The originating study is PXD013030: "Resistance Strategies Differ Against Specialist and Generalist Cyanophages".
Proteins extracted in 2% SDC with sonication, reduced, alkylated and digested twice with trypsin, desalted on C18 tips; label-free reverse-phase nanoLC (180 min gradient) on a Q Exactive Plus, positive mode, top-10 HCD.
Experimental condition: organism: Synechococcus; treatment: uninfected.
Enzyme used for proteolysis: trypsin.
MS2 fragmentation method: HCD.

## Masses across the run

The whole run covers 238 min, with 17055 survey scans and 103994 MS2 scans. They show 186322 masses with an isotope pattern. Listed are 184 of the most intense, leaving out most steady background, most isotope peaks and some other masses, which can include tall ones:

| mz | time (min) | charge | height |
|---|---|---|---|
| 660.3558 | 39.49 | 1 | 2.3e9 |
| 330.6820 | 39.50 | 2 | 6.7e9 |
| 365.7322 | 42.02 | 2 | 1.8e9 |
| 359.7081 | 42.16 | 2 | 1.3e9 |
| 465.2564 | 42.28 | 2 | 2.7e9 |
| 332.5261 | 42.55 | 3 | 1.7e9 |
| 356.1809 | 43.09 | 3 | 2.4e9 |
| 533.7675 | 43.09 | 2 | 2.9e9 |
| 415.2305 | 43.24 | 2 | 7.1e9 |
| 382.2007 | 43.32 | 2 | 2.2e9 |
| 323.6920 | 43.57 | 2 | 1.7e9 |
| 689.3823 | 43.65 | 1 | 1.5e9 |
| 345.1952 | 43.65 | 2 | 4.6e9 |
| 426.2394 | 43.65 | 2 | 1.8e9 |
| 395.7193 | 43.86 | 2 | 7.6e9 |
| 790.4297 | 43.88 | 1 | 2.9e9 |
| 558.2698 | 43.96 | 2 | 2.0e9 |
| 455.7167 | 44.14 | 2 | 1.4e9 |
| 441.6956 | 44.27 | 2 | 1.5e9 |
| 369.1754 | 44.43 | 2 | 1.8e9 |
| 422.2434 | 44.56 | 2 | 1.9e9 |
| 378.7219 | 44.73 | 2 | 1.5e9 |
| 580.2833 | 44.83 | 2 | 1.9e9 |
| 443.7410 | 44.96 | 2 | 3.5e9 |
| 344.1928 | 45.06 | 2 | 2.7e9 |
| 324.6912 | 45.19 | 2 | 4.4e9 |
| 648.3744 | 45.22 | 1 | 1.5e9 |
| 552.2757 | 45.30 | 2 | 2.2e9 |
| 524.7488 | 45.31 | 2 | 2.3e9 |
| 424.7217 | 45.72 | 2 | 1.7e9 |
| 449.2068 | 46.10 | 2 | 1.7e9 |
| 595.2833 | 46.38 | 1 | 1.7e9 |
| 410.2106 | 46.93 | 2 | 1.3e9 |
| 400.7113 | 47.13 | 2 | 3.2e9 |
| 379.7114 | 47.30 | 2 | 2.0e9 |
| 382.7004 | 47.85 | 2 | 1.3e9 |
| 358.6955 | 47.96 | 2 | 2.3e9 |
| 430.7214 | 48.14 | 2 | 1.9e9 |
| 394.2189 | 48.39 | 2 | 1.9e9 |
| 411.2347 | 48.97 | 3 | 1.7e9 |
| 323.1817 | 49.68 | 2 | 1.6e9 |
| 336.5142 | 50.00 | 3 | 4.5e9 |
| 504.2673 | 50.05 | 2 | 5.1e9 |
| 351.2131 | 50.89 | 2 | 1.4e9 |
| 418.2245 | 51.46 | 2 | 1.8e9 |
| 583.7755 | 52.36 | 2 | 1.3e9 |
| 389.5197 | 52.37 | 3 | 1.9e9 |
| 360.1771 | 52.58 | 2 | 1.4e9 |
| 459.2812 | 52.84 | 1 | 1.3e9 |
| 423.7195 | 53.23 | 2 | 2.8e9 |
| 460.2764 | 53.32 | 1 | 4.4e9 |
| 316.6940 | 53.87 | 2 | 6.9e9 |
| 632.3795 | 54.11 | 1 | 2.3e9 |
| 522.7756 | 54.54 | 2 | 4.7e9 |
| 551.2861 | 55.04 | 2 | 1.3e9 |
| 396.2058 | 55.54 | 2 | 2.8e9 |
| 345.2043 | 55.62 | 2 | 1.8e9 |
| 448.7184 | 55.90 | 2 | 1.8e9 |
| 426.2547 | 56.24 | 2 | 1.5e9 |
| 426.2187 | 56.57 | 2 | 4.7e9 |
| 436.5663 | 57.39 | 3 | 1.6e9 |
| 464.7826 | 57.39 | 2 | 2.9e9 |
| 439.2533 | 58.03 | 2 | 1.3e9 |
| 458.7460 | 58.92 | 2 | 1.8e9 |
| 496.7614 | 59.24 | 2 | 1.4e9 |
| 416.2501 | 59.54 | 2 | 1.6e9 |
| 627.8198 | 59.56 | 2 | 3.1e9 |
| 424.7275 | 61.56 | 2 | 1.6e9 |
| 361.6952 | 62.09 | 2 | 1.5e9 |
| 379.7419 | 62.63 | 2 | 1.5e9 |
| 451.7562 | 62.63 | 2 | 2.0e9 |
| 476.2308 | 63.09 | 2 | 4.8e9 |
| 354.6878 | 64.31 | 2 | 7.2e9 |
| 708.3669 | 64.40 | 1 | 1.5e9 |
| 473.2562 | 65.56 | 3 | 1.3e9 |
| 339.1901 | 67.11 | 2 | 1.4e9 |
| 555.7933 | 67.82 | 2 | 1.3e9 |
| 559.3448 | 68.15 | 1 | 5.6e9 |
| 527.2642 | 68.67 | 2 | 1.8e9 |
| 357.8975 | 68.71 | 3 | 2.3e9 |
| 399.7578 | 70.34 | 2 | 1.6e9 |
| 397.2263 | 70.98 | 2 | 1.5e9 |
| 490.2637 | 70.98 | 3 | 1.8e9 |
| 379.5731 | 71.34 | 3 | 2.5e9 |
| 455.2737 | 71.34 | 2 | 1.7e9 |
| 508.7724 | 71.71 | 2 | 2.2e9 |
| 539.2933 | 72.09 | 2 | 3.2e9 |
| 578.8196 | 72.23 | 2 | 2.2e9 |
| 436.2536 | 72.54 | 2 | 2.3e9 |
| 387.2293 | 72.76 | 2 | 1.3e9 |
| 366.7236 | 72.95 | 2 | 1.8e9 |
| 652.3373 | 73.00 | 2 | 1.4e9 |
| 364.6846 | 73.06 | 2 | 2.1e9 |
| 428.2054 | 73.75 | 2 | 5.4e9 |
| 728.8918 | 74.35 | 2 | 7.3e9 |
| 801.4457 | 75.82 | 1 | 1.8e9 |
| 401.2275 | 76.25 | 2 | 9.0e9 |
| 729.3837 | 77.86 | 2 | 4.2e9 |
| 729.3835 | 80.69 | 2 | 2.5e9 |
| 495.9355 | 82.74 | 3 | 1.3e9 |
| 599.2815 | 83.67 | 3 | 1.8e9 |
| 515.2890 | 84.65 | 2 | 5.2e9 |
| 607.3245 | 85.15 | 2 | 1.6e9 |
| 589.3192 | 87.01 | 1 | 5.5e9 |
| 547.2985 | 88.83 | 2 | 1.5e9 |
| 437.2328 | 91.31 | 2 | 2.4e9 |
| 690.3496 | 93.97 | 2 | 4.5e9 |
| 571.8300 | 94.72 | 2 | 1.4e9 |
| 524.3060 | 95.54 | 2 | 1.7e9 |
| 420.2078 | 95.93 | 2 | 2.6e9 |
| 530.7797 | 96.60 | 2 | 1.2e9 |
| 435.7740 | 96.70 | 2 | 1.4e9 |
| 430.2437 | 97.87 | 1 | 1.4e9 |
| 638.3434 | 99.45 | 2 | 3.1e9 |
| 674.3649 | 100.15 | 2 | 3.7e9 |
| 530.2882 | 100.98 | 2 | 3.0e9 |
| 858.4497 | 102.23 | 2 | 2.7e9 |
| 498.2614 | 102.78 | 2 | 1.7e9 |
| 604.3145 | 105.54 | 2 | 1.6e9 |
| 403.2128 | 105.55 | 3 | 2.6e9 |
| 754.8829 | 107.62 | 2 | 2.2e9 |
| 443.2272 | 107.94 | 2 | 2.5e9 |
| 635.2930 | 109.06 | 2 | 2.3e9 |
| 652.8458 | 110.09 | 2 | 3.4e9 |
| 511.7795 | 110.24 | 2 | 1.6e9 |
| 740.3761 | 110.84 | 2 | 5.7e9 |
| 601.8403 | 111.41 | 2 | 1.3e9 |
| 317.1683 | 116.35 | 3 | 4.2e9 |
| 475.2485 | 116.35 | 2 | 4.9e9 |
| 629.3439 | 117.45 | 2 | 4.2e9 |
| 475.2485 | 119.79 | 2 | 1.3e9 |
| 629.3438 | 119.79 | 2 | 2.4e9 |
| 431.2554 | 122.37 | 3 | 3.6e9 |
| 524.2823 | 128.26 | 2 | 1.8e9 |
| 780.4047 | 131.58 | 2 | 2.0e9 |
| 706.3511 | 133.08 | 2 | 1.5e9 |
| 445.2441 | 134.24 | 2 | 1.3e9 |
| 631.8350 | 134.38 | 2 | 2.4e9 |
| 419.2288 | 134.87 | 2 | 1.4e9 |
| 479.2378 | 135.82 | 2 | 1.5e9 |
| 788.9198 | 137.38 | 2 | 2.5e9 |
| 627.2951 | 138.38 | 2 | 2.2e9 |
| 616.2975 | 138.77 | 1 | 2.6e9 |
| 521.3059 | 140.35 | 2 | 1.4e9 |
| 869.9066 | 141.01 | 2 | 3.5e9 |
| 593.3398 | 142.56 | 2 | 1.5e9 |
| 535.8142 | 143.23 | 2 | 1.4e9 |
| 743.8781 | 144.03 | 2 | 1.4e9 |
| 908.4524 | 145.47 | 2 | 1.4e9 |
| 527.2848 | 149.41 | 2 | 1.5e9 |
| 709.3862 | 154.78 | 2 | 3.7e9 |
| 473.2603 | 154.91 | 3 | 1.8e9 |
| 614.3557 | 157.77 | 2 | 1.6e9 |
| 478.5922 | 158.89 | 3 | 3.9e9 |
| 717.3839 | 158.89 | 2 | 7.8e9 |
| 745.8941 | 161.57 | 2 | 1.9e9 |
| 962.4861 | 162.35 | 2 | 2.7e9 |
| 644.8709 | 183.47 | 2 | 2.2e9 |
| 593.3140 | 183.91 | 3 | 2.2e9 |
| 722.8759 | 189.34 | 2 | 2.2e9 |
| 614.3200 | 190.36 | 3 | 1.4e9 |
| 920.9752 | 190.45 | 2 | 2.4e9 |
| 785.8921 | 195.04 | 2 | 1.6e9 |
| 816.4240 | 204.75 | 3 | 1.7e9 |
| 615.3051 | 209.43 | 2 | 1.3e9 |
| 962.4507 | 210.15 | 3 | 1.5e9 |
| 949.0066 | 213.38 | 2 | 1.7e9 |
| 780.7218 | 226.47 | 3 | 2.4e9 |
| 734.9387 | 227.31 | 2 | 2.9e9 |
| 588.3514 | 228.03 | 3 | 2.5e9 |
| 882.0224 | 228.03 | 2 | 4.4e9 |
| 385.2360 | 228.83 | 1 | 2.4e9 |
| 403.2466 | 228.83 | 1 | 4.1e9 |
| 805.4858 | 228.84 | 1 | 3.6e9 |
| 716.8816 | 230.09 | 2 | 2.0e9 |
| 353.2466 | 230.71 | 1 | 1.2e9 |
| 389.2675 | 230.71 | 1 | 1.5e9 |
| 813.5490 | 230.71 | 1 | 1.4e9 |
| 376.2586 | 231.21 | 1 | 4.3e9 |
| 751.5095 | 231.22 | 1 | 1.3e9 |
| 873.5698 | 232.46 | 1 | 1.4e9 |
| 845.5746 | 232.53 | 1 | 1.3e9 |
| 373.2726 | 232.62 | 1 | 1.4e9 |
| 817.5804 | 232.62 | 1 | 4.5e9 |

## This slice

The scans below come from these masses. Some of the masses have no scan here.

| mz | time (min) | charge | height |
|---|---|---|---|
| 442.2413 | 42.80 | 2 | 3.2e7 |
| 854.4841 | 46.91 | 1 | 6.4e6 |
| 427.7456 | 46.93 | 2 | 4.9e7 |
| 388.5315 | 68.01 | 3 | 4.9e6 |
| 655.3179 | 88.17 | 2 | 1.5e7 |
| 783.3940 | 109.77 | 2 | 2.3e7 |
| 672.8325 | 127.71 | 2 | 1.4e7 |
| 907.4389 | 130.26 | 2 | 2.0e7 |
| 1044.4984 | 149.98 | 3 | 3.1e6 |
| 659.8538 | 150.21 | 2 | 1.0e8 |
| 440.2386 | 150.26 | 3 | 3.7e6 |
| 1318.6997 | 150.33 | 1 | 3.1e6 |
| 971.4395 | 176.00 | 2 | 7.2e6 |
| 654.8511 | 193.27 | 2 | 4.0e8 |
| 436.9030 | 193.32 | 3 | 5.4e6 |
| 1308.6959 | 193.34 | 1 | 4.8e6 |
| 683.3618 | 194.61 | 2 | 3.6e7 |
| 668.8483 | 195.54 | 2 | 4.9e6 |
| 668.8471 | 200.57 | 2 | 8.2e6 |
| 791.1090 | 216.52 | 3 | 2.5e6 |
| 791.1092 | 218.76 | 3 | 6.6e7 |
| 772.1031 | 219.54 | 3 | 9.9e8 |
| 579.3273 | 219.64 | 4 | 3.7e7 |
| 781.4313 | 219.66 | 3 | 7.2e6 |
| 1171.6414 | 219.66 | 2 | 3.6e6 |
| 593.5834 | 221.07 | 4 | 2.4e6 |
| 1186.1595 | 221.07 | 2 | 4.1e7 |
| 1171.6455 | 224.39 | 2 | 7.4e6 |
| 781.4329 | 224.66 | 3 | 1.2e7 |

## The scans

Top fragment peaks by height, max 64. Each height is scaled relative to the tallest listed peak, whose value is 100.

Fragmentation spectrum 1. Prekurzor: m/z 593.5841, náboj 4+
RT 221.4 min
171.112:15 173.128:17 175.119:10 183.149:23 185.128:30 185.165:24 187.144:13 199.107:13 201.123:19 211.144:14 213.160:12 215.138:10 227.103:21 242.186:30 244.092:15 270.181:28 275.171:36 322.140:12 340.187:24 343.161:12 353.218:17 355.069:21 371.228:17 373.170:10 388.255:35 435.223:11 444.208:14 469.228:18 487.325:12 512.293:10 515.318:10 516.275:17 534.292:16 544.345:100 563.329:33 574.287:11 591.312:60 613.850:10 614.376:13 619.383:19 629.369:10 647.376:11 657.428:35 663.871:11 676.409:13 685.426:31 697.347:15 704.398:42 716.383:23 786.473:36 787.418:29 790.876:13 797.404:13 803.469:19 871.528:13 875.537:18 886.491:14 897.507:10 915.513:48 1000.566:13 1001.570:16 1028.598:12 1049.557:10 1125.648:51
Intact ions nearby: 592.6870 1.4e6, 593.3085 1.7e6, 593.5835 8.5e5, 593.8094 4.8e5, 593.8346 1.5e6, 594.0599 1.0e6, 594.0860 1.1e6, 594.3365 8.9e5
Annotated peaks: {"275.171": "y3 +GAK", "388.255": "y4 +I", "487.325": "y5 +V", "544.345": "y6 +G", "657.428": "y7 +I", "786.473": "y8 +E", "915.513": "y9 +E", "1028.598": "y10 +I", "1125.648": "y11 +P", "563.329": "y11^2", "613.850": "y12^2 +T", "171.112": "b1 +(cam)-L", "270.181": "b2 +V", "371.228": "b3 +T", "534.292": "b4 +Y", "591.312": "b5 +G", "704.398": "b6 +I", "803.469": "b7 +V", "201.123": "y2-NH3", "897.507": "y9-H2O", "353.218": "b3-H2O", "242.186": "a2", "183.149": "internal PI-CO", "185.165": "internal IV-CO", "199.107": "internal TP", "211.144": "internal PI", "213.160": "internal IV", "244.092": "internal AGD", "322.140": "internal TYG", "340.187": "internal PIE", "343.161": "internal VAGD", "373.170": "internal GDVT", "435.223": "internal TYGI", "469.228": "internal PIEE"}
Call: (cam)-LVTYGIVAGDVTPIEEIGVIGAK
Chance of being right: 0.90

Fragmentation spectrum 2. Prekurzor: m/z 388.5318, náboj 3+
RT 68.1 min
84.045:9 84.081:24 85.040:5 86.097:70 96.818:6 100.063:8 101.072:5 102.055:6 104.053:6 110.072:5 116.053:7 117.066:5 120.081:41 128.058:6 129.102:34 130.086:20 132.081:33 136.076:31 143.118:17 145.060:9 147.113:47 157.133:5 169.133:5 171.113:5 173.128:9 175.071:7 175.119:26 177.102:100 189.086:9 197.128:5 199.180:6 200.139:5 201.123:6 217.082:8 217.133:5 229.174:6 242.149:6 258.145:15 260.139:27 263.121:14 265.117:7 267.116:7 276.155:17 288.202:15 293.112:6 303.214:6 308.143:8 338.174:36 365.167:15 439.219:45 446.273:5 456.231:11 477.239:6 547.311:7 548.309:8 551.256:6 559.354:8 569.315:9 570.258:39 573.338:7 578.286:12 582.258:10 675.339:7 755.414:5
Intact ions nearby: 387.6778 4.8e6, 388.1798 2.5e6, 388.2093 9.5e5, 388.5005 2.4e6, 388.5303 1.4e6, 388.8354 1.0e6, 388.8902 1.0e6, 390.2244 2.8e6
Annotated peaks: {"175.119": "y1 +R", "456.231": "y3 +SH(cam)", "569.315": "y4 +I", "755.414": "y6 +SV", "145.060": "b2 +SG", "276.155": "y4-H2O^2", "117.066": "a2", "86.097": "imm(L/I)", "110.072": "imm(H)", "136.076": "imm(Y)"}
Call: SGYTSVISH(cam)R
Chance of being right: 0.55

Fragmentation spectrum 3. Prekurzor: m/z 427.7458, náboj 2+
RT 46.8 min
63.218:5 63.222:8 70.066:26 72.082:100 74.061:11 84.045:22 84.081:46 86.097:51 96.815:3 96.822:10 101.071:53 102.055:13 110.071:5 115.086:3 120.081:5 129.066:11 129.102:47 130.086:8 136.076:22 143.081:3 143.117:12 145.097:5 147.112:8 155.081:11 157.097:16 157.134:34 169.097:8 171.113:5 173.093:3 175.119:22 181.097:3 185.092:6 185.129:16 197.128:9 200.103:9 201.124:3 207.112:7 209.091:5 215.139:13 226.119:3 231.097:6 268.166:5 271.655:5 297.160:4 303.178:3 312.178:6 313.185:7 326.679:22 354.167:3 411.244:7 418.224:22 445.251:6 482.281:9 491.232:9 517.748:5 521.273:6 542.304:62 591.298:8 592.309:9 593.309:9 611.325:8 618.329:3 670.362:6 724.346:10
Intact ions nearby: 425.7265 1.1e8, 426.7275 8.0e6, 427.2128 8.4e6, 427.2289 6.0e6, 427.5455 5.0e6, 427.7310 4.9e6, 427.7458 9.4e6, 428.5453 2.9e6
Annotated peaks: {"175.119": "y1 +R", "303.178": "y3 +GA", "445.251": "y5 +AA", "542.304": "y6 +P", "271.655": "y6^2", "670.362": "y7 +Q", "185.129": "b2 +AL", "313.185": "b3 +Q", "592.309": "b7-NH3", "157.134": "a2", "200.103": "internal AAG", "70.066": "imm(P)", "84.045": "imm(Q-NH3)", "86.097": "imm(L/I)", "101.071": "imm(Q)"}
Call: ALQPAAGAR
Chance of being right: 0.98

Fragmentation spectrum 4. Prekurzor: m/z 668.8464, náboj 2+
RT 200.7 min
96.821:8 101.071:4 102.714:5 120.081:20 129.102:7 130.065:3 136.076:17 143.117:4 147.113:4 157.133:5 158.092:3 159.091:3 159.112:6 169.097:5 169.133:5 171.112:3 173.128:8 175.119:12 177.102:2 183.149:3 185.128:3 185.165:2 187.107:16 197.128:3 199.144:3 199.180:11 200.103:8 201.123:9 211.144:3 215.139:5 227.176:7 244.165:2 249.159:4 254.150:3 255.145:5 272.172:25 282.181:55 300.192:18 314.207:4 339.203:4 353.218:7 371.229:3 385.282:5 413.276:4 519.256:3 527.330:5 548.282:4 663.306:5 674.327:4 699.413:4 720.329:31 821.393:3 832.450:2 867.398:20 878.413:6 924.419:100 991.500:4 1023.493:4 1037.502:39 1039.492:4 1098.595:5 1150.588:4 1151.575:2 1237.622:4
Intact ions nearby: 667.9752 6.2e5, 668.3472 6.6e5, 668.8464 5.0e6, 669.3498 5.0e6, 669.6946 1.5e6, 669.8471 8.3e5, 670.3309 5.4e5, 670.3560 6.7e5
Annotated peaks: {"175.119": "y1 +R", "272.172": "y2 +P", "548.282": "y4 +FE", "663.306": "y5 +S(fo)", "720.329": "y6 +G", "867.398": "y7 +F", "924.419": "y8 +G", "1037.502": "y9 +L", "519.256": "y9^2", "1150.588": "y10 +I", "1237.622": "y11 +S", "187.107": "b2 +VS", "300.192": "b3 +I", "413.276": "b4 +L", "158.092": "y1-NH3", "255.145": "y2-NH3", "169.097": "b2-H2O", "282.181": "b3-H2O", "159.112": "a2", "385.282": "a4", "143.117": "internal LG-CO", "171.112": "internal LG", "173.128": "internal SI-CO", "199.180": "internal IL-CO", "201.123": "internal SI", "227.176": "internal IL", "314.207": "internal SIL", "371.229": "internal SILG", "120.081": "imm(F)"}
Call: VSILGFGS(fo)FEPR
Chance of being right: 0.90

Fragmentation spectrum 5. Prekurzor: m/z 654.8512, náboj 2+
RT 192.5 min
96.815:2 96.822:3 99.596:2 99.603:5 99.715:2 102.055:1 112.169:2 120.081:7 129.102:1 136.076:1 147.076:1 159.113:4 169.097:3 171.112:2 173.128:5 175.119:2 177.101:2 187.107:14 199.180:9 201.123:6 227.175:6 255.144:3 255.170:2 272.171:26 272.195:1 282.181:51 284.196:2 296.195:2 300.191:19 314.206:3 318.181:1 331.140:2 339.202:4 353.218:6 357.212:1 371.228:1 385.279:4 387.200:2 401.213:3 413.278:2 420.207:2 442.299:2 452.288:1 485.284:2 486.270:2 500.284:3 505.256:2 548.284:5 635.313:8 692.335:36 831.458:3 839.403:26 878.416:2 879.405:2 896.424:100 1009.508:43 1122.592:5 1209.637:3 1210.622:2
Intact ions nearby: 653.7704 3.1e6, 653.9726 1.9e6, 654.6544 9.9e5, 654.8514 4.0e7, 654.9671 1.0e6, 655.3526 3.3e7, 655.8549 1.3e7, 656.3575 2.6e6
Compared with scan 4, this peptide measures about 27.99 Da lighter. Shared peaks include scan 4's b2, b3, b4, y1, y2 and y4. Moved by the same mass: that scan's y5 to 635.313, y6 to 692.335, y7 to 839.403, y8 to 896.424, y9 to 1009.508.
Annotated peaks: {"175.119": "y1 +R", "272.171": "y2 +P", "401.213": "y3 +E", "548.284": "y4 +F", "635.313": "y5 +S", "692.335": "y6 +G", "839.403": "y7 +F", "420.207": "y7^2", "896.424": "y8 +G", "1009.508": "y9 +L", "505.256": "y9^2", "1122.592": "y10 +I", "187.107": "b2 +VS", "300.191": "b3 +I", "413.278": "b4 +L", "255.144": "y2-NH3", "878.416": "y8-H2O", "879.405": "y8-NH3", "169.097": "b2-H2O", "282.181": "b3-H2O", "452.288": "b5-H2O", "159.113": "a2", "272.195": "a3", "385.279": "a4", "171.112": "internal LG", "173.128": "internal SI-CO", "199.180": "internal IL-CO", "201.123": "internal SI", "227.175": "internal IL", "284.196": "internal ILG", "296.195": "internal SIL-H2O", "314.206": "internal SIL", "318.181": "internal LGF", "371.228": "internal SILG", "102.055": "imm(E)", "120.081": "imm(F)"}
Call: VSILGFGSFEPR
Chance of being right: 0.99

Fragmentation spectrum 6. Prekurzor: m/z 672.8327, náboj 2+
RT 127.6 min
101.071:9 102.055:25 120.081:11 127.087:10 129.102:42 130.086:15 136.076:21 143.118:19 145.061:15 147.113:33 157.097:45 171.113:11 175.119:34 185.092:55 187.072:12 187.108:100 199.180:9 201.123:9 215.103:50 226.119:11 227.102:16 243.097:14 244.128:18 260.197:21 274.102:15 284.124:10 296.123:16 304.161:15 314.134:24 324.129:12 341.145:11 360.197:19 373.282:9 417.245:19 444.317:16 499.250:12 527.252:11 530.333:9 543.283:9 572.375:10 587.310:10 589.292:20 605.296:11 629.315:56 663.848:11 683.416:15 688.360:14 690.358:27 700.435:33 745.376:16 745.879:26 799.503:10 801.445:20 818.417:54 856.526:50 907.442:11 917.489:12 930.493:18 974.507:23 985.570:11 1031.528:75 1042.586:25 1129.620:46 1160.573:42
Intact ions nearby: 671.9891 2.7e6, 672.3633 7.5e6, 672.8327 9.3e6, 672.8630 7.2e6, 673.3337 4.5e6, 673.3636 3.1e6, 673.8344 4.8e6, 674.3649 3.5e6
Annotated peaks: {"175.119": "y1 +R", "304.161": "y2 +E", "417.245": "y3 +L", "530.333": "y4 +I", "690.358": "y5 +C(cam)", "818.417": "y6 +Q", "917.489": "y7 +V", "974.507": "y8 +G", "1031.528": "y9 +G", "1160.573": "y10 +E", "629.315": "y11^2 +P", "185.092": "b2 +SP", "314.134": "b3 +E", "296.123": "b3-H2O", "157.097": "a2", "284.124": "internal PEG", "341.145": "internal PEGG", "101.071": "imm(Q)", "102.055": "imm(E)"}
Call: SPEGGVQC(cam)ILER
Chance of being right: 0.99

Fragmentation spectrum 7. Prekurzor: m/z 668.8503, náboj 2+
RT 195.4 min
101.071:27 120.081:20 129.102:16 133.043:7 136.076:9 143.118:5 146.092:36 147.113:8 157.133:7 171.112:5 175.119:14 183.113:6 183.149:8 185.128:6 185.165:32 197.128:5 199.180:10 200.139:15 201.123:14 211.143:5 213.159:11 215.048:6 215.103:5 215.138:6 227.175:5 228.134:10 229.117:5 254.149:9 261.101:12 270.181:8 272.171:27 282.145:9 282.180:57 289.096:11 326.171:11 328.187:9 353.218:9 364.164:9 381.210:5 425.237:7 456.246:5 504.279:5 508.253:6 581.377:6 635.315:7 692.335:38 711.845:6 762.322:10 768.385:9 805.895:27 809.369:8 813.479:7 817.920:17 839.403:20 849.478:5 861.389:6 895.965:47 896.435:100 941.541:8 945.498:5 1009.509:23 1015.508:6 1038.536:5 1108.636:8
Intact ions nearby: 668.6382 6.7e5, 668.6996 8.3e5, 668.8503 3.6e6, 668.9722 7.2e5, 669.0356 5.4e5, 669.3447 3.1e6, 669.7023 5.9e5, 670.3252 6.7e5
Relative to scan 5, this peptide measures about 28.00 Da heavier. Recurring here: that scan's y1, y2, y5, y6, y7 and y9. Moved by the same mass: scan 5's b2 to 215.103, b3 to 328.187.
Annotated peaks: {"175.119": "y1 +R", "272.171": "y2 +P", "635.315": "y5 +SFE", "692.335": "y6 +G", "839.403": "y7 +F", "1009.509": "y9 +LG", "215.103": "b2 +VS(fo)", "328.187": "b3 +I", "120.081": "imm(F)"}
Call: VS(fo)ILGFGSFEPR
Chance of being right: 0.60
Alternatives: (fo)-VSILGFGSFEPR, probability 0.30
Localization is not certain.

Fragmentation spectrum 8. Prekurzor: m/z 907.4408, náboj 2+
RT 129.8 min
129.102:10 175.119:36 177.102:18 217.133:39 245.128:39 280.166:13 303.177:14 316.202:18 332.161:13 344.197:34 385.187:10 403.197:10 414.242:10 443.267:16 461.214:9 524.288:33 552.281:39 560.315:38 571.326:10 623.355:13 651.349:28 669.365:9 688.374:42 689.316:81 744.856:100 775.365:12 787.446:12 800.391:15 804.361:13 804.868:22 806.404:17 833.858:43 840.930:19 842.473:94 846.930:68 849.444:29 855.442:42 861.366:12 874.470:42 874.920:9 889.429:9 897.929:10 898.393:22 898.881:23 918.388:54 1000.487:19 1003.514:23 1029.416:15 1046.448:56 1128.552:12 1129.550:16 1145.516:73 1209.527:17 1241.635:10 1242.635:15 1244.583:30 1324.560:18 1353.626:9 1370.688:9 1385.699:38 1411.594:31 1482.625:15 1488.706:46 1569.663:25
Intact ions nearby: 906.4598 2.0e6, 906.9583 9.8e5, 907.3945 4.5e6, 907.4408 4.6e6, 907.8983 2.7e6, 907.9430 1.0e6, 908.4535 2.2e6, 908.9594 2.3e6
Annotated peaks: {"175.119": "y1 +R", "689.316": "y6", "861.366": "y8 +GD", "918.388": "y9 +G", "1046.448": "y10 +Q", "1145.516": "y11 +V", "1244.583": "y12 +V", "1488.706": "y14 +PF", "744.856": "y14^2", "669.365": "b6", "1029.416": "y10-NH3", "552.281": "b5-H2O", "651.349": "b6-H2O", "344.197": "internal VPF", "443.267": "internal VPFV", "571.326": "internal PFVVQ"}
Call: EPVPFVVQGGDPQSSDR
Chance of being right: 0.99

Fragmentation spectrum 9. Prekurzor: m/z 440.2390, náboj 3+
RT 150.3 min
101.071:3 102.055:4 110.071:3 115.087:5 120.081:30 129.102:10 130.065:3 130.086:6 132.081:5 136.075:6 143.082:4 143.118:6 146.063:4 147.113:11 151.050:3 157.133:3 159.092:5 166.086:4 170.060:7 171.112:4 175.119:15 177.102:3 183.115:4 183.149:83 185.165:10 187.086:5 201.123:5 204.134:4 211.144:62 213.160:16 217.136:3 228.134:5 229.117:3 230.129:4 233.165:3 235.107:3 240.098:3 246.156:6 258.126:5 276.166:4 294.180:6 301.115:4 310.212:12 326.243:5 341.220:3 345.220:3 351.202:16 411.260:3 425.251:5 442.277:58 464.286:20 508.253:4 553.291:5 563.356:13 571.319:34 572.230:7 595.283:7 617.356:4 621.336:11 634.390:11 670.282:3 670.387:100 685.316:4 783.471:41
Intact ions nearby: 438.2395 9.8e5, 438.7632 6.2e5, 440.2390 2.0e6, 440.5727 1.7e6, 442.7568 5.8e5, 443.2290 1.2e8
Annotated peaks: {"147.113": "y1 +K", "294.180": "y2 +F", "351.202": "y3 +G", "464.286": "y4 +L", "563.356": "y5 +V", "634.390": "y6 +A", "143.082": "b2 +AA", "572.230": "b6", "685.316": "b7 +I", "129.102": "y1-H2O", "130.086": "y1-NH3", "115.087": "a2", "101.071": "imm(Q)", "102.055": "imm(E)", "120.081": "imm(F)"}
Call: AAEQGDIAVLGFK
Chance of being right: 0.99

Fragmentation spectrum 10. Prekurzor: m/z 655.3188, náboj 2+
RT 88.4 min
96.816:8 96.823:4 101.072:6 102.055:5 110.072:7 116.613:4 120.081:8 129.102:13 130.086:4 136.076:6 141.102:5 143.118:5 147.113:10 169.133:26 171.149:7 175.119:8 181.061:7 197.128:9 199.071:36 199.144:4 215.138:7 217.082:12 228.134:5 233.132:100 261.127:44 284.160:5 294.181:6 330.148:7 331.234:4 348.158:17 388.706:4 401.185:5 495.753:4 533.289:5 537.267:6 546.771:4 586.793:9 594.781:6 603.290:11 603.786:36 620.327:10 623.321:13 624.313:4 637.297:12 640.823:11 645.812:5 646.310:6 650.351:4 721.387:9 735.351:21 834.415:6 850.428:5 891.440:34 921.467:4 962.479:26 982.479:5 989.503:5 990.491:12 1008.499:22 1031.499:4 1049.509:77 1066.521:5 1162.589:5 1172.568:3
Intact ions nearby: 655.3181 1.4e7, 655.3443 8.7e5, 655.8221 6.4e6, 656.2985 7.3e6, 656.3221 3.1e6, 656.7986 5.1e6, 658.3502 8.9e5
Annotated peaks: {"147.113": "y1 +K", "331.234": "y3 +LA", "533.289": "y5 +SD", "620.327": "y6 +S", "735.351": "y7 +D", "834.415": "y8 +V", "891.440": "y9 +G", "962.479": "y10 +A", "1049.509": "y11 +S", "1162.589": "y12 +I", "261.127": "b2 +M(ox)I", "348.158": "b3 +S", "129.102": "y1-H2O", "130.086": "y1-NH3", "1031.499": "y11-H2O", "197.128": "b2-CH4SO", "284.160": "b3-CH4SO", "330.148": "b3-H2O", "401.185": "b4-H2O", "233.132": "a2", "623.321": "prec-CH4SO^2", "646.310": "prec-H2O^2", "228.134": "internal AGV"}
Call: M(ox)ISAGVDSSDLAK
Chance of being right: 0.99

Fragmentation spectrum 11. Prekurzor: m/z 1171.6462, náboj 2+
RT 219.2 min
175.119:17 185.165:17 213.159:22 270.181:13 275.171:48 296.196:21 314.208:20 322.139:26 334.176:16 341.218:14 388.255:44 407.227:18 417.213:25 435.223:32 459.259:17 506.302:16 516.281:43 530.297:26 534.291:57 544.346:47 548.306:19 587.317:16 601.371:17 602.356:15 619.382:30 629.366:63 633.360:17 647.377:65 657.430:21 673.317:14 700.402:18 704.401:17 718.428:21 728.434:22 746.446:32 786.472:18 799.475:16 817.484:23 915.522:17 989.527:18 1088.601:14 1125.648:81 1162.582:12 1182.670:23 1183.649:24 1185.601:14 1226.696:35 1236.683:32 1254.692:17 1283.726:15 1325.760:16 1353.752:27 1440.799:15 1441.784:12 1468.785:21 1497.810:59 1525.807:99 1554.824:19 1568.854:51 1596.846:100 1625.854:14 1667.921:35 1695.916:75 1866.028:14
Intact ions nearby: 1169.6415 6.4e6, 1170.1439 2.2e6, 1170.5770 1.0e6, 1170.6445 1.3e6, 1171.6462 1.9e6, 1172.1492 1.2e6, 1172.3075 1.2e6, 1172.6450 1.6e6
Compared with scan 1, the neutral mass is about 29.03 Da lighter. The peaks in common include scan 1's y3, y4, y6, y7, y8, y9 and y11.
Annotated peaks: {"275.171": "y3 +GAK", "388.255": "y4 +I", "544.346": "y6 +GV", "657.430": "y7 +I", "786.472": "y8 +E", "915.522": "y9 +E", "1125.648": "y11 +PI", "1254.692": "y12 +T(fo)", "1353.752": "y13 +V", "1468.785": "y14 +D", "1525.807": "y15 +G", "1596.846": "y16 +A", "1695.916": "y17 +V", "1866.028": "y19 +GI", "213.159": "b2 +LV", "314.208": "b3 +T", "534.291": "b5 +YG", "647.377": "b6 +I", "746.446": "b7 +V", "817.484": "b8 +A", "989.527": "b10 +GD", "1088.601": "b11 +V", "1236.683": "y12-H2O", "296.196": "b3-H2O", "459.259": "b4-H2O", "516.281": "b5-H2O", "629.366": "b6-H2O", "728.434": "b7-H2O", "799.475": "b8-H2O", "185.165": "a2", "619.382": "a6", "270.181": "internal GIV", "322.139": "internal TYG", "334.176": "internal YGI", "341.218": "internal GIVA", "435.223": "internal TYGI"}
Call: LVTYGIVAGDVT(fo)PIEEIGVIGAK
Chance of being right: 0.90

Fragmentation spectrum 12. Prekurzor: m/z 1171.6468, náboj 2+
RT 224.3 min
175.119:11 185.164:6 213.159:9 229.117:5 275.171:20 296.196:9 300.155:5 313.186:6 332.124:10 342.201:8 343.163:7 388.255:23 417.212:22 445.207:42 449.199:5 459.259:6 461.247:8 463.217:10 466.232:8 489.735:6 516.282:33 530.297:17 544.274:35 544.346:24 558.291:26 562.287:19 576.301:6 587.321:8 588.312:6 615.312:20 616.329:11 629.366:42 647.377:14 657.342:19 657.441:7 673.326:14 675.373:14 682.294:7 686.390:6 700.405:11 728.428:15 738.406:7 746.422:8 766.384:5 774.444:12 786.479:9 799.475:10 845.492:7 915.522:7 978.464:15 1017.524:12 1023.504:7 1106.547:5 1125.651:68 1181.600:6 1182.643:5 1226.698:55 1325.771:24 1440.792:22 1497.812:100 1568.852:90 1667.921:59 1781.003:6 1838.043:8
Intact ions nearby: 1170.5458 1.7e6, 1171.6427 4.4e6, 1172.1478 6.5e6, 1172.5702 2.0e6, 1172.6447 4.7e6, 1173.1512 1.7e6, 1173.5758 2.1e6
The same precursor as scan 11, but 5 min later. A modification may sit on another residue here, which would move the fragments between the two sites. Shared peaks include that scan's b2, y3, y4, y6, y8, y9 and y11.
Annotated peaks: {"275.171": "y3 +GAK", "388.255": "y4 +I", "544.346": "y6 +GV", "786.479": "y8 +EI", "915.522": "y9 +E", "1125.651": "y11 +PI", "1226.698": "y12 +T", "1325.771": "y13 +V", "1440.792": "y14 +D", "1497.812": "y15 +G", "1568.852": "y16 +A", "1667.921": "y17 +V", "1781.003": "y18 +I", "1838.043": "y19 +G", "213.159": "b2 +LV", "342.201": "b3 +T(fo)", "562.287": "b5 +YG", "675.373": "b6 +I", "774.444": "b7 +V", "1017.524": "b10 +AGD", "544.274": "b5-H2O", "185.164": "a2", "647.377": "a6", "229.117": "internal VT(fo)", "300.155": "internal EIG", "343.163": "internal VAGD", "463.217": "internal T(fo)YGI"}
Call: LVT(fo)YGIVAGDVTPIEEIGVIGAK
Chance of being right: 0.80

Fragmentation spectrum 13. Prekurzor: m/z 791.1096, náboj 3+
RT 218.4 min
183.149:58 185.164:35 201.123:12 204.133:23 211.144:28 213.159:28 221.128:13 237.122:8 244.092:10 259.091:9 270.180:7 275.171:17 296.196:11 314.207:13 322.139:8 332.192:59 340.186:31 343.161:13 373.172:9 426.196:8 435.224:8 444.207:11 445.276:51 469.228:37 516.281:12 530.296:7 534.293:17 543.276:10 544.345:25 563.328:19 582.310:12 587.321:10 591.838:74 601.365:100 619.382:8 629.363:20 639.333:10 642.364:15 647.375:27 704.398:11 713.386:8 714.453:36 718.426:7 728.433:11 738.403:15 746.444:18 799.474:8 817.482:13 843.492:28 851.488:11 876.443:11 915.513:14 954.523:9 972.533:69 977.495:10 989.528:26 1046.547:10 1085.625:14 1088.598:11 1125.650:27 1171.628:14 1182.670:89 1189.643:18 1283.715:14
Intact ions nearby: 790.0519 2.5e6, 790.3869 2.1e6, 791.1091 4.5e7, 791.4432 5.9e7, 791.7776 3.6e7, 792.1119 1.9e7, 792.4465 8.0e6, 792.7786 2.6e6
Annotated peaks: -
Call: not identified

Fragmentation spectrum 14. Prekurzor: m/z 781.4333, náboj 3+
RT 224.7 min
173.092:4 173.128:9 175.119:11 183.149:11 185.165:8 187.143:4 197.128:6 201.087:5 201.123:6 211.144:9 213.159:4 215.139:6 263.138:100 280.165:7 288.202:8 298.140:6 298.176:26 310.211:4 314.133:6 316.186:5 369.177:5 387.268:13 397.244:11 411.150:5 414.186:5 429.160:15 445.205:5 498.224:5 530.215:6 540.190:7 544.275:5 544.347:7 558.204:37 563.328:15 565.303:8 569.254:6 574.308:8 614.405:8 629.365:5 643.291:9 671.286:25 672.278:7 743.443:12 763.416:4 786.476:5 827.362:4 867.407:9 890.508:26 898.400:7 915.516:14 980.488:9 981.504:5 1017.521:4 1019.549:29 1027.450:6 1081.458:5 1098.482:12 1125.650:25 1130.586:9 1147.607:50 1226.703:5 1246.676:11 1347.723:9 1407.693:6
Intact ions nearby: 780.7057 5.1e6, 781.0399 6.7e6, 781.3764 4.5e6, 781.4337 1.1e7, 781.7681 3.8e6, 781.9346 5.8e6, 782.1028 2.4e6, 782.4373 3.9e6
Annotated peaks: {"544.347": "y6", "786.476": "y8 +EI", "915.516": "y9 +E", "1125.650": "y11 +PI", "563.328": "y11^2", "1226.703": "y12 +T", "213.159": "b2 +LV", "1017.521": "b10", "201.123": "y2-NH3", "544.275": "b5-H2O", "185.165": "a2"}
Call: LVT(fo)YGIVAGDVTPIEEIGVIGAK
Chance of being right: 0.30

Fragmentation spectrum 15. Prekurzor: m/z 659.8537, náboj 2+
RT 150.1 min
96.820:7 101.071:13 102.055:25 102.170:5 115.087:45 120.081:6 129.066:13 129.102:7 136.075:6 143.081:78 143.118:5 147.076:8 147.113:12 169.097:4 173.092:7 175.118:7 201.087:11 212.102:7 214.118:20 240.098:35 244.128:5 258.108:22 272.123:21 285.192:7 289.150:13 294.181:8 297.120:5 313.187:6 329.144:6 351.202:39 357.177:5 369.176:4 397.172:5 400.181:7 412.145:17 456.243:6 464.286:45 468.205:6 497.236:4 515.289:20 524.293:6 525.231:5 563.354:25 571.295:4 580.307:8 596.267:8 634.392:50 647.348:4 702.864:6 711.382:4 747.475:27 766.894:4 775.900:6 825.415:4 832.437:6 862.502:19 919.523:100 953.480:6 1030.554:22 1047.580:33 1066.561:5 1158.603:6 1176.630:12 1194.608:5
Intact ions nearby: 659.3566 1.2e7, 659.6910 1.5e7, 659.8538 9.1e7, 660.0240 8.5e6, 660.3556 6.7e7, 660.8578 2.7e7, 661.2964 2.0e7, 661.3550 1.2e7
The same neutral mass as scan 9, in a different charge state and at about the same time. The peaks in common include that scan's b2, y1, y2, y3, y4, y5 and y6.
Annotated peaks: {"147.113": "y1 +K", "294.181": "y2 +F", "351.202": "y3 +G", "464.286": "y4 +L", "563.354": "y5 +V", "634.392": "y6 +A", "747.475": "y7 +I", "862.502": "y8 +D", "919.523": "y9 +G", "1047.580": "y10 +Q", "524.293": "y10^2", "1176.630": "y11 +E", "143.081": "b2 +AA", "272.123": "b3 +E", "400.181": "b4 +Q", "129.102": "y1-H2O", "1030.554": "y10-NH3", "515.289": "y10-H2O^2", "1158.603": "y11-H2O", "580.307": "y11-NH3^2", "115.087": "a2", "244.128": "a3", "173.092": "internal AE-CO", "201.087": "internal AE", "240.098": "internal EQ-H2O", "258.108": "internal EQ", "329.144": "internal AEQ", "357.177": "internal GDIA", "101.071": "imm(Q)", "102.055": "imm(E)", "120.081": "imm(F)"}
Call: AAEQGDIAVLGFK
Chance of being right: 0.99

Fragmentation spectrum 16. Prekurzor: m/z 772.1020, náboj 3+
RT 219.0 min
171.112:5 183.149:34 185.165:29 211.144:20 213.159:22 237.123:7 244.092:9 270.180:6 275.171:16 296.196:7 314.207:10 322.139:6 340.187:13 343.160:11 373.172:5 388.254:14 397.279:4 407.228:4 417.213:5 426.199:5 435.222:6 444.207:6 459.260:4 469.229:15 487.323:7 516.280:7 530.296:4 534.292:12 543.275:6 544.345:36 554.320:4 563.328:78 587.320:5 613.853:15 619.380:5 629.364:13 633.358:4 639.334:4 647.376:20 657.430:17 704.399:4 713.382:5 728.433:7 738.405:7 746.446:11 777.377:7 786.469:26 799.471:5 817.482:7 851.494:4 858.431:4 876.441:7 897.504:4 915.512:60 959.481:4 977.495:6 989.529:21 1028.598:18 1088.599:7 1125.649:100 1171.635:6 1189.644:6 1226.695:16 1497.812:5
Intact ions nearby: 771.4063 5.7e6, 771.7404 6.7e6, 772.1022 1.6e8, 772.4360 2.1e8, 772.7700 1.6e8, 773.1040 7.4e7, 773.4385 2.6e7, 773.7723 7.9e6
Relative to scan 1, the neutral mass is about 57.02 Da lighter. The peaks in common include scan 1's y6, y7, y8, y9, y10, y11, y11^2 and y12^2. Moved by the same mass: that scan's b2 to 213.159, b3 to 314.207, b5 to 534.292, b6 to 647.376, b7 to 746.446.
Annotated peaks: {"275.171": "y3 +GAK", "388.254": "y4 +I", "487.323": "y5 +V", "544.345": "y6 +G", "657.430": "y7 +I", "786.469": "y8 +E", "915.512": "y9 +E", "1028.598": "y10 +I", "1125.649": "y11 +P", "563.328": "y11^2", "1226.695": "y12 +T", "613.853": "y12^2", "1497.812": "y15 +GDV", "213.159": "b2 +LV", "314.207": "b3 +T", "534.292": "b5 +YG", "647.376": "b6 +I", "746.446": "b7 +V", "817.482": "b8 +A", "989.529": "b10 +GD", "1088.599": "b11 +V", "1189.644": "b12 +T", "897.504": "y9-H2O", "554.320": "y11-H2O^2", "296.196": "b3-H2O", "459.260": "b4-H2O", "516.280": "b5-H2O", "629.364": "b6-H2O", "728.433": "b7-H2O", "799.471": "b8-H2O", "1171.635": "b12-H2O", "185.165": "a2", "619.380": "a6", "171.112": "internal GI", "183.149": "internal PI-CO", "211.144": "internal PI", "244.092": "internal AGD", "270.180": "internal GIV", "322.139": "internal TYG", "340.187": "internal PIE", "343.160": "internal VAGD", "373.172": "internal GDVT", "435.222": "internal TYGI", "469.229": "internal PIEE", "639.334": "internal PIEEIG"}
Call: LVTYGIVAGDVTPIEEIGVIGAK
Chance of being right: 0.99

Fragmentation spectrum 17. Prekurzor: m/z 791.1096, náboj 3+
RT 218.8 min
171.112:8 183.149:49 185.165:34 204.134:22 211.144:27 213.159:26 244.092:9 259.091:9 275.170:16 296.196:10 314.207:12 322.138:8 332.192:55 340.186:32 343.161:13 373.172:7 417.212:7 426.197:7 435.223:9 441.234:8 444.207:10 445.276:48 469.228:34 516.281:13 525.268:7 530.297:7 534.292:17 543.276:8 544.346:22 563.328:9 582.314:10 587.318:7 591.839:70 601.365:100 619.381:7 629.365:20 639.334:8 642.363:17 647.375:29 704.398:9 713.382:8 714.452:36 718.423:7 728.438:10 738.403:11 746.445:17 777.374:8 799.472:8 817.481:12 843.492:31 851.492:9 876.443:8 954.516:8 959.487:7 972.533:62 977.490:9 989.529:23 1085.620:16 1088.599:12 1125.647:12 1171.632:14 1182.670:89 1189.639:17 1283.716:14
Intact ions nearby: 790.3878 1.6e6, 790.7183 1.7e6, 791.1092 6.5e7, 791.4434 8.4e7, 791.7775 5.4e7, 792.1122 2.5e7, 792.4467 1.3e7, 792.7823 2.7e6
Annotated peaks: -
Call: none found

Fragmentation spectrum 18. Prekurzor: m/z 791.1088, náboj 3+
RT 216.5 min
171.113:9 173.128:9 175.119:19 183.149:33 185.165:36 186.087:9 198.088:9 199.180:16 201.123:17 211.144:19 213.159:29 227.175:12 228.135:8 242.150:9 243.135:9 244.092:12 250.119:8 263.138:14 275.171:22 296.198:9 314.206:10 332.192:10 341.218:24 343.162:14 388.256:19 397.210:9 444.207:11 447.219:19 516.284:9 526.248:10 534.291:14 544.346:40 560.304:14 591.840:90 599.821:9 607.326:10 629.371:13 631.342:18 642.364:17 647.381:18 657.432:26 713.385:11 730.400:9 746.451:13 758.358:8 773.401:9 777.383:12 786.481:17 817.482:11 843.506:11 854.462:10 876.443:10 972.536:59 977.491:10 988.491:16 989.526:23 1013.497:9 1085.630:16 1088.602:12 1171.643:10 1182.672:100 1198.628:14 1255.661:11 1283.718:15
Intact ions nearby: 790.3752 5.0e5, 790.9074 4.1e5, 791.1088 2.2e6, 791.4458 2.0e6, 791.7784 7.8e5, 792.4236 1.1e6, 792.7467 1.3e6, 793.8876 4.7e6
The same neutral mass as scan 1, at another charge, but 5 min earlier. A modification may sit on another residue here, which would move the fragments between the two sites. Recurring here: scan 1's y3, y4, y6, y7 and y8.
Annotated peaks: {"275.171": "y3 +GAK", "388.256": "y4 +I", "544.346": "y6 +GV", "657.432": "y7 +I", "786.481": "y8 +E", "972.536": "y9 +E(cam)", "1085.630": "y10 +I", "1182.672": "y11 +P", "591.840": "y11^2", "1283.718": "y12 +T", "642.364": "y12^2", "213.159": "b2 +LV", "314.206": "b3 +T", "534.291": "b5 +YG", "647.381": "b6 +I", "746.451": "b7 +V", "817.482": "b8 +A", "989.526": "b10 +GD", "1088.602": "b11 +V", "201.123": "y2-NH3", "854.462": "y17-NH3^2", "296.198": "b3-H2O", "516.284": "b5-H2O", "629.371": "b6-H2O", "1171.643": "b12-H2O", "185.165": "a2", "171.113": "internal GI", "183.149": "internal PI-CO", "211.144": "internal PI", "228.135": "internal VAG", "242.150": "internal IGA", "243.135": "internal EI", "244.092": "internal AGD", "341.218": "internal GIVA", "343.162": "internal VAGD", "397.210": "internal PIE(cam)", "526.248": "internal PIE(cam)E"}
Call: LVTYGIVAGDVTPIE(cam)EIGVIGAK
Chance of being right: 0.50
Alternatives: LVTYGIVAGDVTPIEE(cam)IGVIGAK, probability 0.25
Localization is not certain.

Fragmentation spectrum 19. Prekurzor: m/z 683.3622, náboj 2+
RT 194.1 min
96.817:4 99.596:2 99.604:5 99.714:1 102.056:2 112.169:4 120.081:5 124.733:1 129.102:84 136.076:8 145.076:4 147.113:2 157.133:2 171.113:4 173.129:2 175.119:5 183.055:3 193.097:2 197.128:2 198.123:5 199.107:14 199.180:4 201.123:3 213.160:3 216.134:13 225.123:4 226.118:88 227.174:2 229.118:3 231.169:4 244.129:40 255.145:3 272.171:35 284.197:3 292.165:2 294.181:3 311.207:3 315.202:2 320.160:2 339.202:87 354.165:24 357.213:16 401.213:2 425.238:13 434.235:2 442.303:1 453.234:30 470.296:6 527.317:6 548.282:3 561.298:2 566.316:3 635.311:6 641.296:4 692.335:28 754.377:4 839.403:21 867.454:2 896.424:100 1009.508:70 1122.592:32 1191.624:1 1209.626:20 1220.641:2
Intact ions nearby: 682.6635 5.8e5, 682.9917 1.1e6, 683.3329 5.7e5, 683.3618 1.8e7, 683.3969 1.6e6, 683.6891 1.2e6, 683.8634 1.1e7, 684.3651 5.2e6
Compared with scan 5, the neutral mass is about 57.02 Da heavier. Recurring here: that scan's y3, y4, y5, y6, y7, y8, y9 and y10. Shifted by that mass: scan 5's b2 to 244.129, b3 to 357.213, b4 to 470.296.
Annotated peaks: {"175.119": "y1 +R", "272.171": "y2 +P", "401.213": "y3 +E", "548.282": "y4 +F", "635.311": "y5 +S", "692.335": "y6 +G", "839.403": "y7 +F", "896.424": "y8 +G", "1009.508": "y9 +L", "1122.592": "y10 +I", "1209.626": "y11 +S", "244.129": "b2 +(cam)-VS", "357.213": "b3 +I", "470.296": "b4 +L", "527.317": "b5 +G", "255.145": "y2-NH3", "226.118": "b2-H2O", "339.202": "b3-H2O", "129.102": "a1", "216.134": "a2", "442.303": "a4", "171.113": "internal LG", "173.129": "internal SI-CO", "199.180": "internal IL-CO", "201.123": "internal SI", "227.174": "internal IL", "284.197": "internal ILG", "102.056": "imm(E)", "120.081": "imm(F)"}
Call: (cam)-VSILGFGSFEPR
Chance of being right: 0.85

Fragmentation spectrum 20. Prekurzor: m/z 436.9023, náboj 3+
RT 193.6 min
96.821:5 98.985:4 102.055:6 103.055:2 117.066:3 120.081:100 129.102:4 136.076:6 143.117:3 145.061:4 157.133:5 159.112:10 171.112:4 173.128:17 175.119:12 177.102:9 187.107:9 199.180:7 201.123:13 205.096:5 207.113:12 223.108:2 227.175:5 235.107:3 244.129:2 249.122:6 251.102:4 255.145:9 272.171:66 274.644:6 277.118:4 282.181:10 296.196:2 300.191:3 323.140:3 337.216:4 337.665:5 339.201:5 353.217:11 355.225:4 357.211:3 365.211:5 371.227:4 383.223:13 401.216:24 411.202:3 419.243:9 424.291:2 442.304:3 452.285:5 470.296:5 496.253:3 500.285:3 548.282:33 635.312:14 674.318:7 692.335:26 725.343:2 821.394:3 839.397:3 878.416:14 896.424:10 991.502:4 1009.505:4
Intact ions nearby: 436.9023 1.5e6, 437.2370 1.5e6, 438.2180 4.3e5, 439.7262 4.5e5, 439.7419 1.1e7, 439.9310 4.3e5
The same neutral mass as scan 5, in a different charge state. Shared peaks include that scan's y2, y3, y4, y5, y6, y7, y8 and y9.
Annotated peaks: {"175.119": "y1 +R", "272.171": "y2 +P", "401.216": "y3 +E", "548.282": "y4 +F", "274.644": "y4^2", "635.312": "y5 +S", "692.335": "y6 +G", "839.397": "y7 +F", "896.424": "y8 +G", "1009.505": "y9 +L", "187.107": "b2 +VS", "300.191": "b3 +I", "470.296": "b5 +LG", "255.145": "y2-NH3", "674.318": "y6-H2O", "337.665": "y6-H2O^2", "821.394": "y7-H2O", "411.202": "y7-H2O^2", "878.416": "y8-H2O", "991.502": "y9-H2O", "496.253": "y9-H2O^2", "282.181": "b3-H2O", "452.285": "b5-H2O", "159.112": "a2", "442.304": "a5", "117.066": "internal GS-CO", "143.117": "internal LG-CO", "145.061": "internal GS", "171.112": "internal LG", "173.128": "internal SI-CO", "177.102": "internal GF-CO", "199.180": "internal IL-CO", "201.123": "internal SI", "205.096": "internal GF", "207.113": "internal SF-CO", "227.175": "internal IL", "235.107": "internal SF", "249.122": "internal FE-CO", "277.118": "internal FE", "371.227": "internal SILG", "102.055": "imm(E)", "120.081": "imm(F)"}
Call: VSILGFGSFEPR
Chance of being right: 0.99

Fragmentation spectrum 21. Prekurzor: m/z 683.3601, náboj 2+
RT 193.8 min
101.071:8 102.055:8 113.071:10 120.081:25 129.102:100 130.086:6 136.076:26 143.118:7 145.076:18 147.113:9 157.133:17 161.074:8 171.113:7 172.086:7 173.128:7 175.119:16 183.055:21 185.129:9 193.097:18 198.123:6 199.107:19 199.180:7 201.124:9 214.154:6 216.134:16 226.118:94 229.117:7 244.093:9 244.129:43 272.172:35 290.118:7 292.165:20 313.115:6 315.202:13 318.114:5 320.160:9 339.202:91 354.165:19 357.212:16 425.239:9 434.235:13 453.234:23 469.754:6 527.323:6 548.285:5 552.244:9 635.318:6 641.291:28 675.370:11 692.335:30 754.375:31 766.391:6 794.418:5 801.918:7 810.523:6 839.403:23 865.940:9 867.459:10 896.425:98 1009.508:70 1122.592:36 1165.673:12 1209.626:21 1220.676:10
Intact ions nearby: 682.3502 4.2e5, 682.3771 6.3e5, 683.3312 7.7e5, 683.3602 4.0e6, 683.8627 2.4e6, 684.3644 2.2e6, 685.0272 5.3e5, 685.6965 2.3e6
Same precursor as scan 19 and at about the same time. The peaks in common include that scan's y4, y5, y6, y7, y8, y9, y10 and y11.
Annotated peaks: {"175.119": "y1 +R", "272.172": "y2 +P", "548.285": "y4 +FE", "635.318": "y5 +S", "692.335": "y6 +G", "839.403": "y7 +F", "896.425": "y8 +G", "1009.508": "y9 +L", "1122.592": "y10 +I", "1209.626": "y11 +S", "244.129": "b2 +(cam)-VS", "357.212": "b3 +I", "527.323": "b5 +LG", "226.118": "b2-H2O", "339.202": "b3-H2O", "129.102": "a1", "216.134": "a2", "143.118": "internal LG-CO", "171.113": "internal LG", "173.128": "internal SI-CO", "201.124": "internal SI", "102.055": "imm(E)", "120.081": "imm(F)"}
Call: (cam)-VSILGFGSFEPR
Chance of being right: 0.85

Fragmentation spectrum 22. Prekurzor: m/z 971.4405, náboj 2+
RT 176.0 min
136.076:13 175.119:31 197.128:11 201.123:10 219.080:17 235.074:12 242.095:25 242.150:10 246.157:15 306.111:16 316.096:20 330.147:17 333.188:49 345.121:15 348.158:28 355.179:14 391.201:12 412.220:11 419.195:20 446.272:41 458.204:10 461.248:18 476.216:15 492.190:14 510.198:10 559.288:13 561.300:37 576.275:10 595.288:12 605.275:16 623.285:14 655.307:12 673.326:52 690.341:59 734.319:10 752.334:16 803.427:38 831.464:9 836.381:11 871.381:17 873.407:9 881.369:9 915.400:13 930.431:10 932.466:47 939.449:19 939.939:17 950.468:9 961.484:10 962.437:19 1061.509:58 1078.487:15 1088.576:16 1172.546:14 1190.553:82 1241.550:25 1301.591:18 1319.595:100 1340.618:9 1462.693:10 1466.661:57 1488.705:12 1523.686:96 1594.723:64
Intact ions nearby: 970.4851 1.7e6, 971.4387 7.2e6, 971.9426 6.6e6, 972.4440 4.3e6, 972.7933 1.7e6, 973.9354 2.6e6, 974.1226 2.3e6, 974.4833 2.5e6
Annotated peaks: {"175.119": "y1 +R", "246.157": "y2 +A", "333.188": "y3 +S", "446.272": "y4 +L", "561.300": "y5 +D", "690.341": "y6 +E", "803.427": "y7 +I", "932.466": "y8 +E", "1061.509": "y9 +E", "1190.553": "y10 +E", "1319.595": "y11 +E", "1466.661": "y12 +F", "1523.686": "y13 +G", "1594.723": "y14 +A", "871.381": "y15^2 +M(ox)", "201.123": "b2 +LS", "348.158": "b3 +M(ox)", "419.195": "b4 +A", "476.216": "b5 +G", "623.285": "b6 +F", "752.334": "b7 +E", "881.369": "b8 +E", "1172.546": "y10-H2O", "1301.591": "y11-H2O", "330.147": "b3-H2O", "412.220": "b5-CH4SO", "458.204": "b5-H2O", "559.288": "b6-CH4SO", "605.275": "b6-H2O", "734.319": "b7-H2O", "391.201": "a4", "595.288": "a6", "962.437": "prec-H2O^2", "219.080": "internal M(ox)A", "235.074": "internal SM(ox)", "306.111": "internal SM(ox)A"}
Call: LSM(ox)AGFEEEEIEDLSAR
Chance of being right: 0.99

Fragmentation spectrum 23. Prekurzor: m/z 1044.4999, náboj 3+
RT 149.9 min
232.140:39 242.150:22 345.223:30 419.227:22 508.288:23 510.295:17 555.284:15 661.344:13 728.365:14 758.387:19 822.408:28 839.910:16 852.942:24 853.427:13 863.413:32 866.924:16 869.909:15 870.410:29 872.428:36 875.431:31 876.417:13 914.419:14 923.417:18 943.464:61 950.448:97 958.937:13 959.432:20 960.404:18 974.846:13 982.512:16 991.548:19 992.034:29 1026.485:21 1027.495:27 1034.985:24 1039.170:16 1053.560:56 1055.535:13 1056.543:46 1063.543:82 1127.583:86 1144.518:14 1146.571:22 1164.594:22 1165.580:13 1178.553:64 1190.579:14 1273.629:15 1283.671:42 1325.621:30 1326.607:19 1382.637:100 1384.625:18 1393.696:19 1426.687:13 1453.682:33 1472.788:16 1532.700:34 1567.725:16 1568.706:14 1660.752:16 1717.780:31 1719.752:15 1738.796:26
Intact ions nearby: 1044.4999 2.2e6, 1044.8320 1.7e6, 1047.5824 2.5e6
Annotated peaks: {"419.227": "y4", "661.344": "y6 +EL", "863.413": "y8 +SD", "950.448": "y9 +S", "1178.553": "y11 +DL", "1325.621": "y12 +F", "1382.637": "y13 +G", "1453.682": "y14 +A", "1567.725": "y15 +N", "1738.796": "y17 +GN", "869.909": "y17^2", "242.150": "b2 +LQ", "822.408": "b7", "1063.543": "b9 +QL", "1164.594": "b10 +T", "1393.696": "b12 +TQ", "839.910": "b15^2 +GNN", "875.431": "b16^2 +A", "1034.985": "b19^2 +GFD", "1146.571": "b10-H2O", "866.924": "b16-NH3^2", "1026.485": "b19-NH3^2", "870.410": "y17^2 M+1"}
Call: LQQDHTVQLTTQGNNAGFDLSSDELSGQK
Chance of being right: 0.99

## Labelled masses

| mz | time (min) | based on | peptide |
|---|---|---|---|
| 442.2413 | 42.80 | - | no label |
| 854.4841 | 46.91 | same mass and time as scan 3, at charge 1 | ALQPAAGAR |
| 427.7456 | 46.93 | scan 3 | ALQPAAGAR |
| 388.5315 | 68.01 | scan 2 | SGYTSVISH(cam)R (uncertain) |
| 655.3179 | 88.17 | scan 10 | M(ox)ISAGVDSSDLAK |
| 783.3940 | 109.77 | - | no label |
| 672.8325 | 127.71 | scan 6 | SPEGGVQC(cam)ILER |
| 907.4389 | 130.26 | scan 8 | EPVPFVVQGGDPQSSDR |
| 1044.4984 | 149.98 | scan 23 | LQQDHTVQLTTQGNNAGFDLSSDELSGQK |
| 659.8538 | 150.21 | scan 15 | AAEQGDIAVLGFK |
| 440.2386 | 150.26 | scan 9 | AAEQGDIAVLGFK |
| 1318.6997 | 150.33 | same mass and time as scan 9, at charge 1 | AAEQGDIAVLGFK |
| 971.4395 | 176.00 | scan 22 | LSM(ox)AGFEEEEIEDLSAR |
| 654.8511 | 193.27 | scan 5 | VSILGFGSFEPR |
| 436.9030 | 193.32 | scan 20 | VSILGFGSFEPR |
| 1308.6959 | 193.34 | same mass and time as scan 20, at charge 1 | VSILGFGSFEPR |
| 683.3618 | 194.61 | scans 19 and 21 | (cam)-VSILGFGSFEPR |
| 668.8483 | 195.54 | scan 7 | VS(fo)ILGFGSFEPR (site uncertain) |
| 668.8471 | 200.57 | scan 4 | VSILGFGS(fo)FEPR |
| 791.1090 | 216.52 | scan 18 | LVTYGIVAGDVTPIE(cam)EIGVIGAK (uncertain) |
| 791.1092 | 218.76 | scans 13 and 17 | no label |
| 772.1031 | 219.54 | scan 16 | LVTYGIVAGDVTPIEEIGVIGAK |
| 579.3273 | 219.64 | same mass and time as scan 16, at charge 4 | LVTYGIVAGDVTPIEEIGVIGAK |
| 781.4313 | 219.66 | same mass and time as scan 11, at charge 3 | LVTYGIVAGDVT(fo)PIEEIGVIGAK |
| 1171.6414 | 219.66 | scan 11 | LVTYGIVAGDVT(fo)PIEEIGVIGAK |
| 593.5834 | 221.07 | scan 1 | (cam)-LVTYGIVAGDVTPIEEIGVIGAK |
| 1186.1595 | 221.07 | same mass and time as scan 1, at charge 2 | (cam)-LVTYGIVAGDVTPIEEIGVIGAK |
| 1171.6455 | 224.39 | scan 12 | LVT(fo)YGIVAGDVTPIEEIGVIGAK (uncertain) |
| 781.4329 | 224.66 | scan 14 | LVT(fo)YGIVAGDVTPIEEIGVIGAK (only a guess) |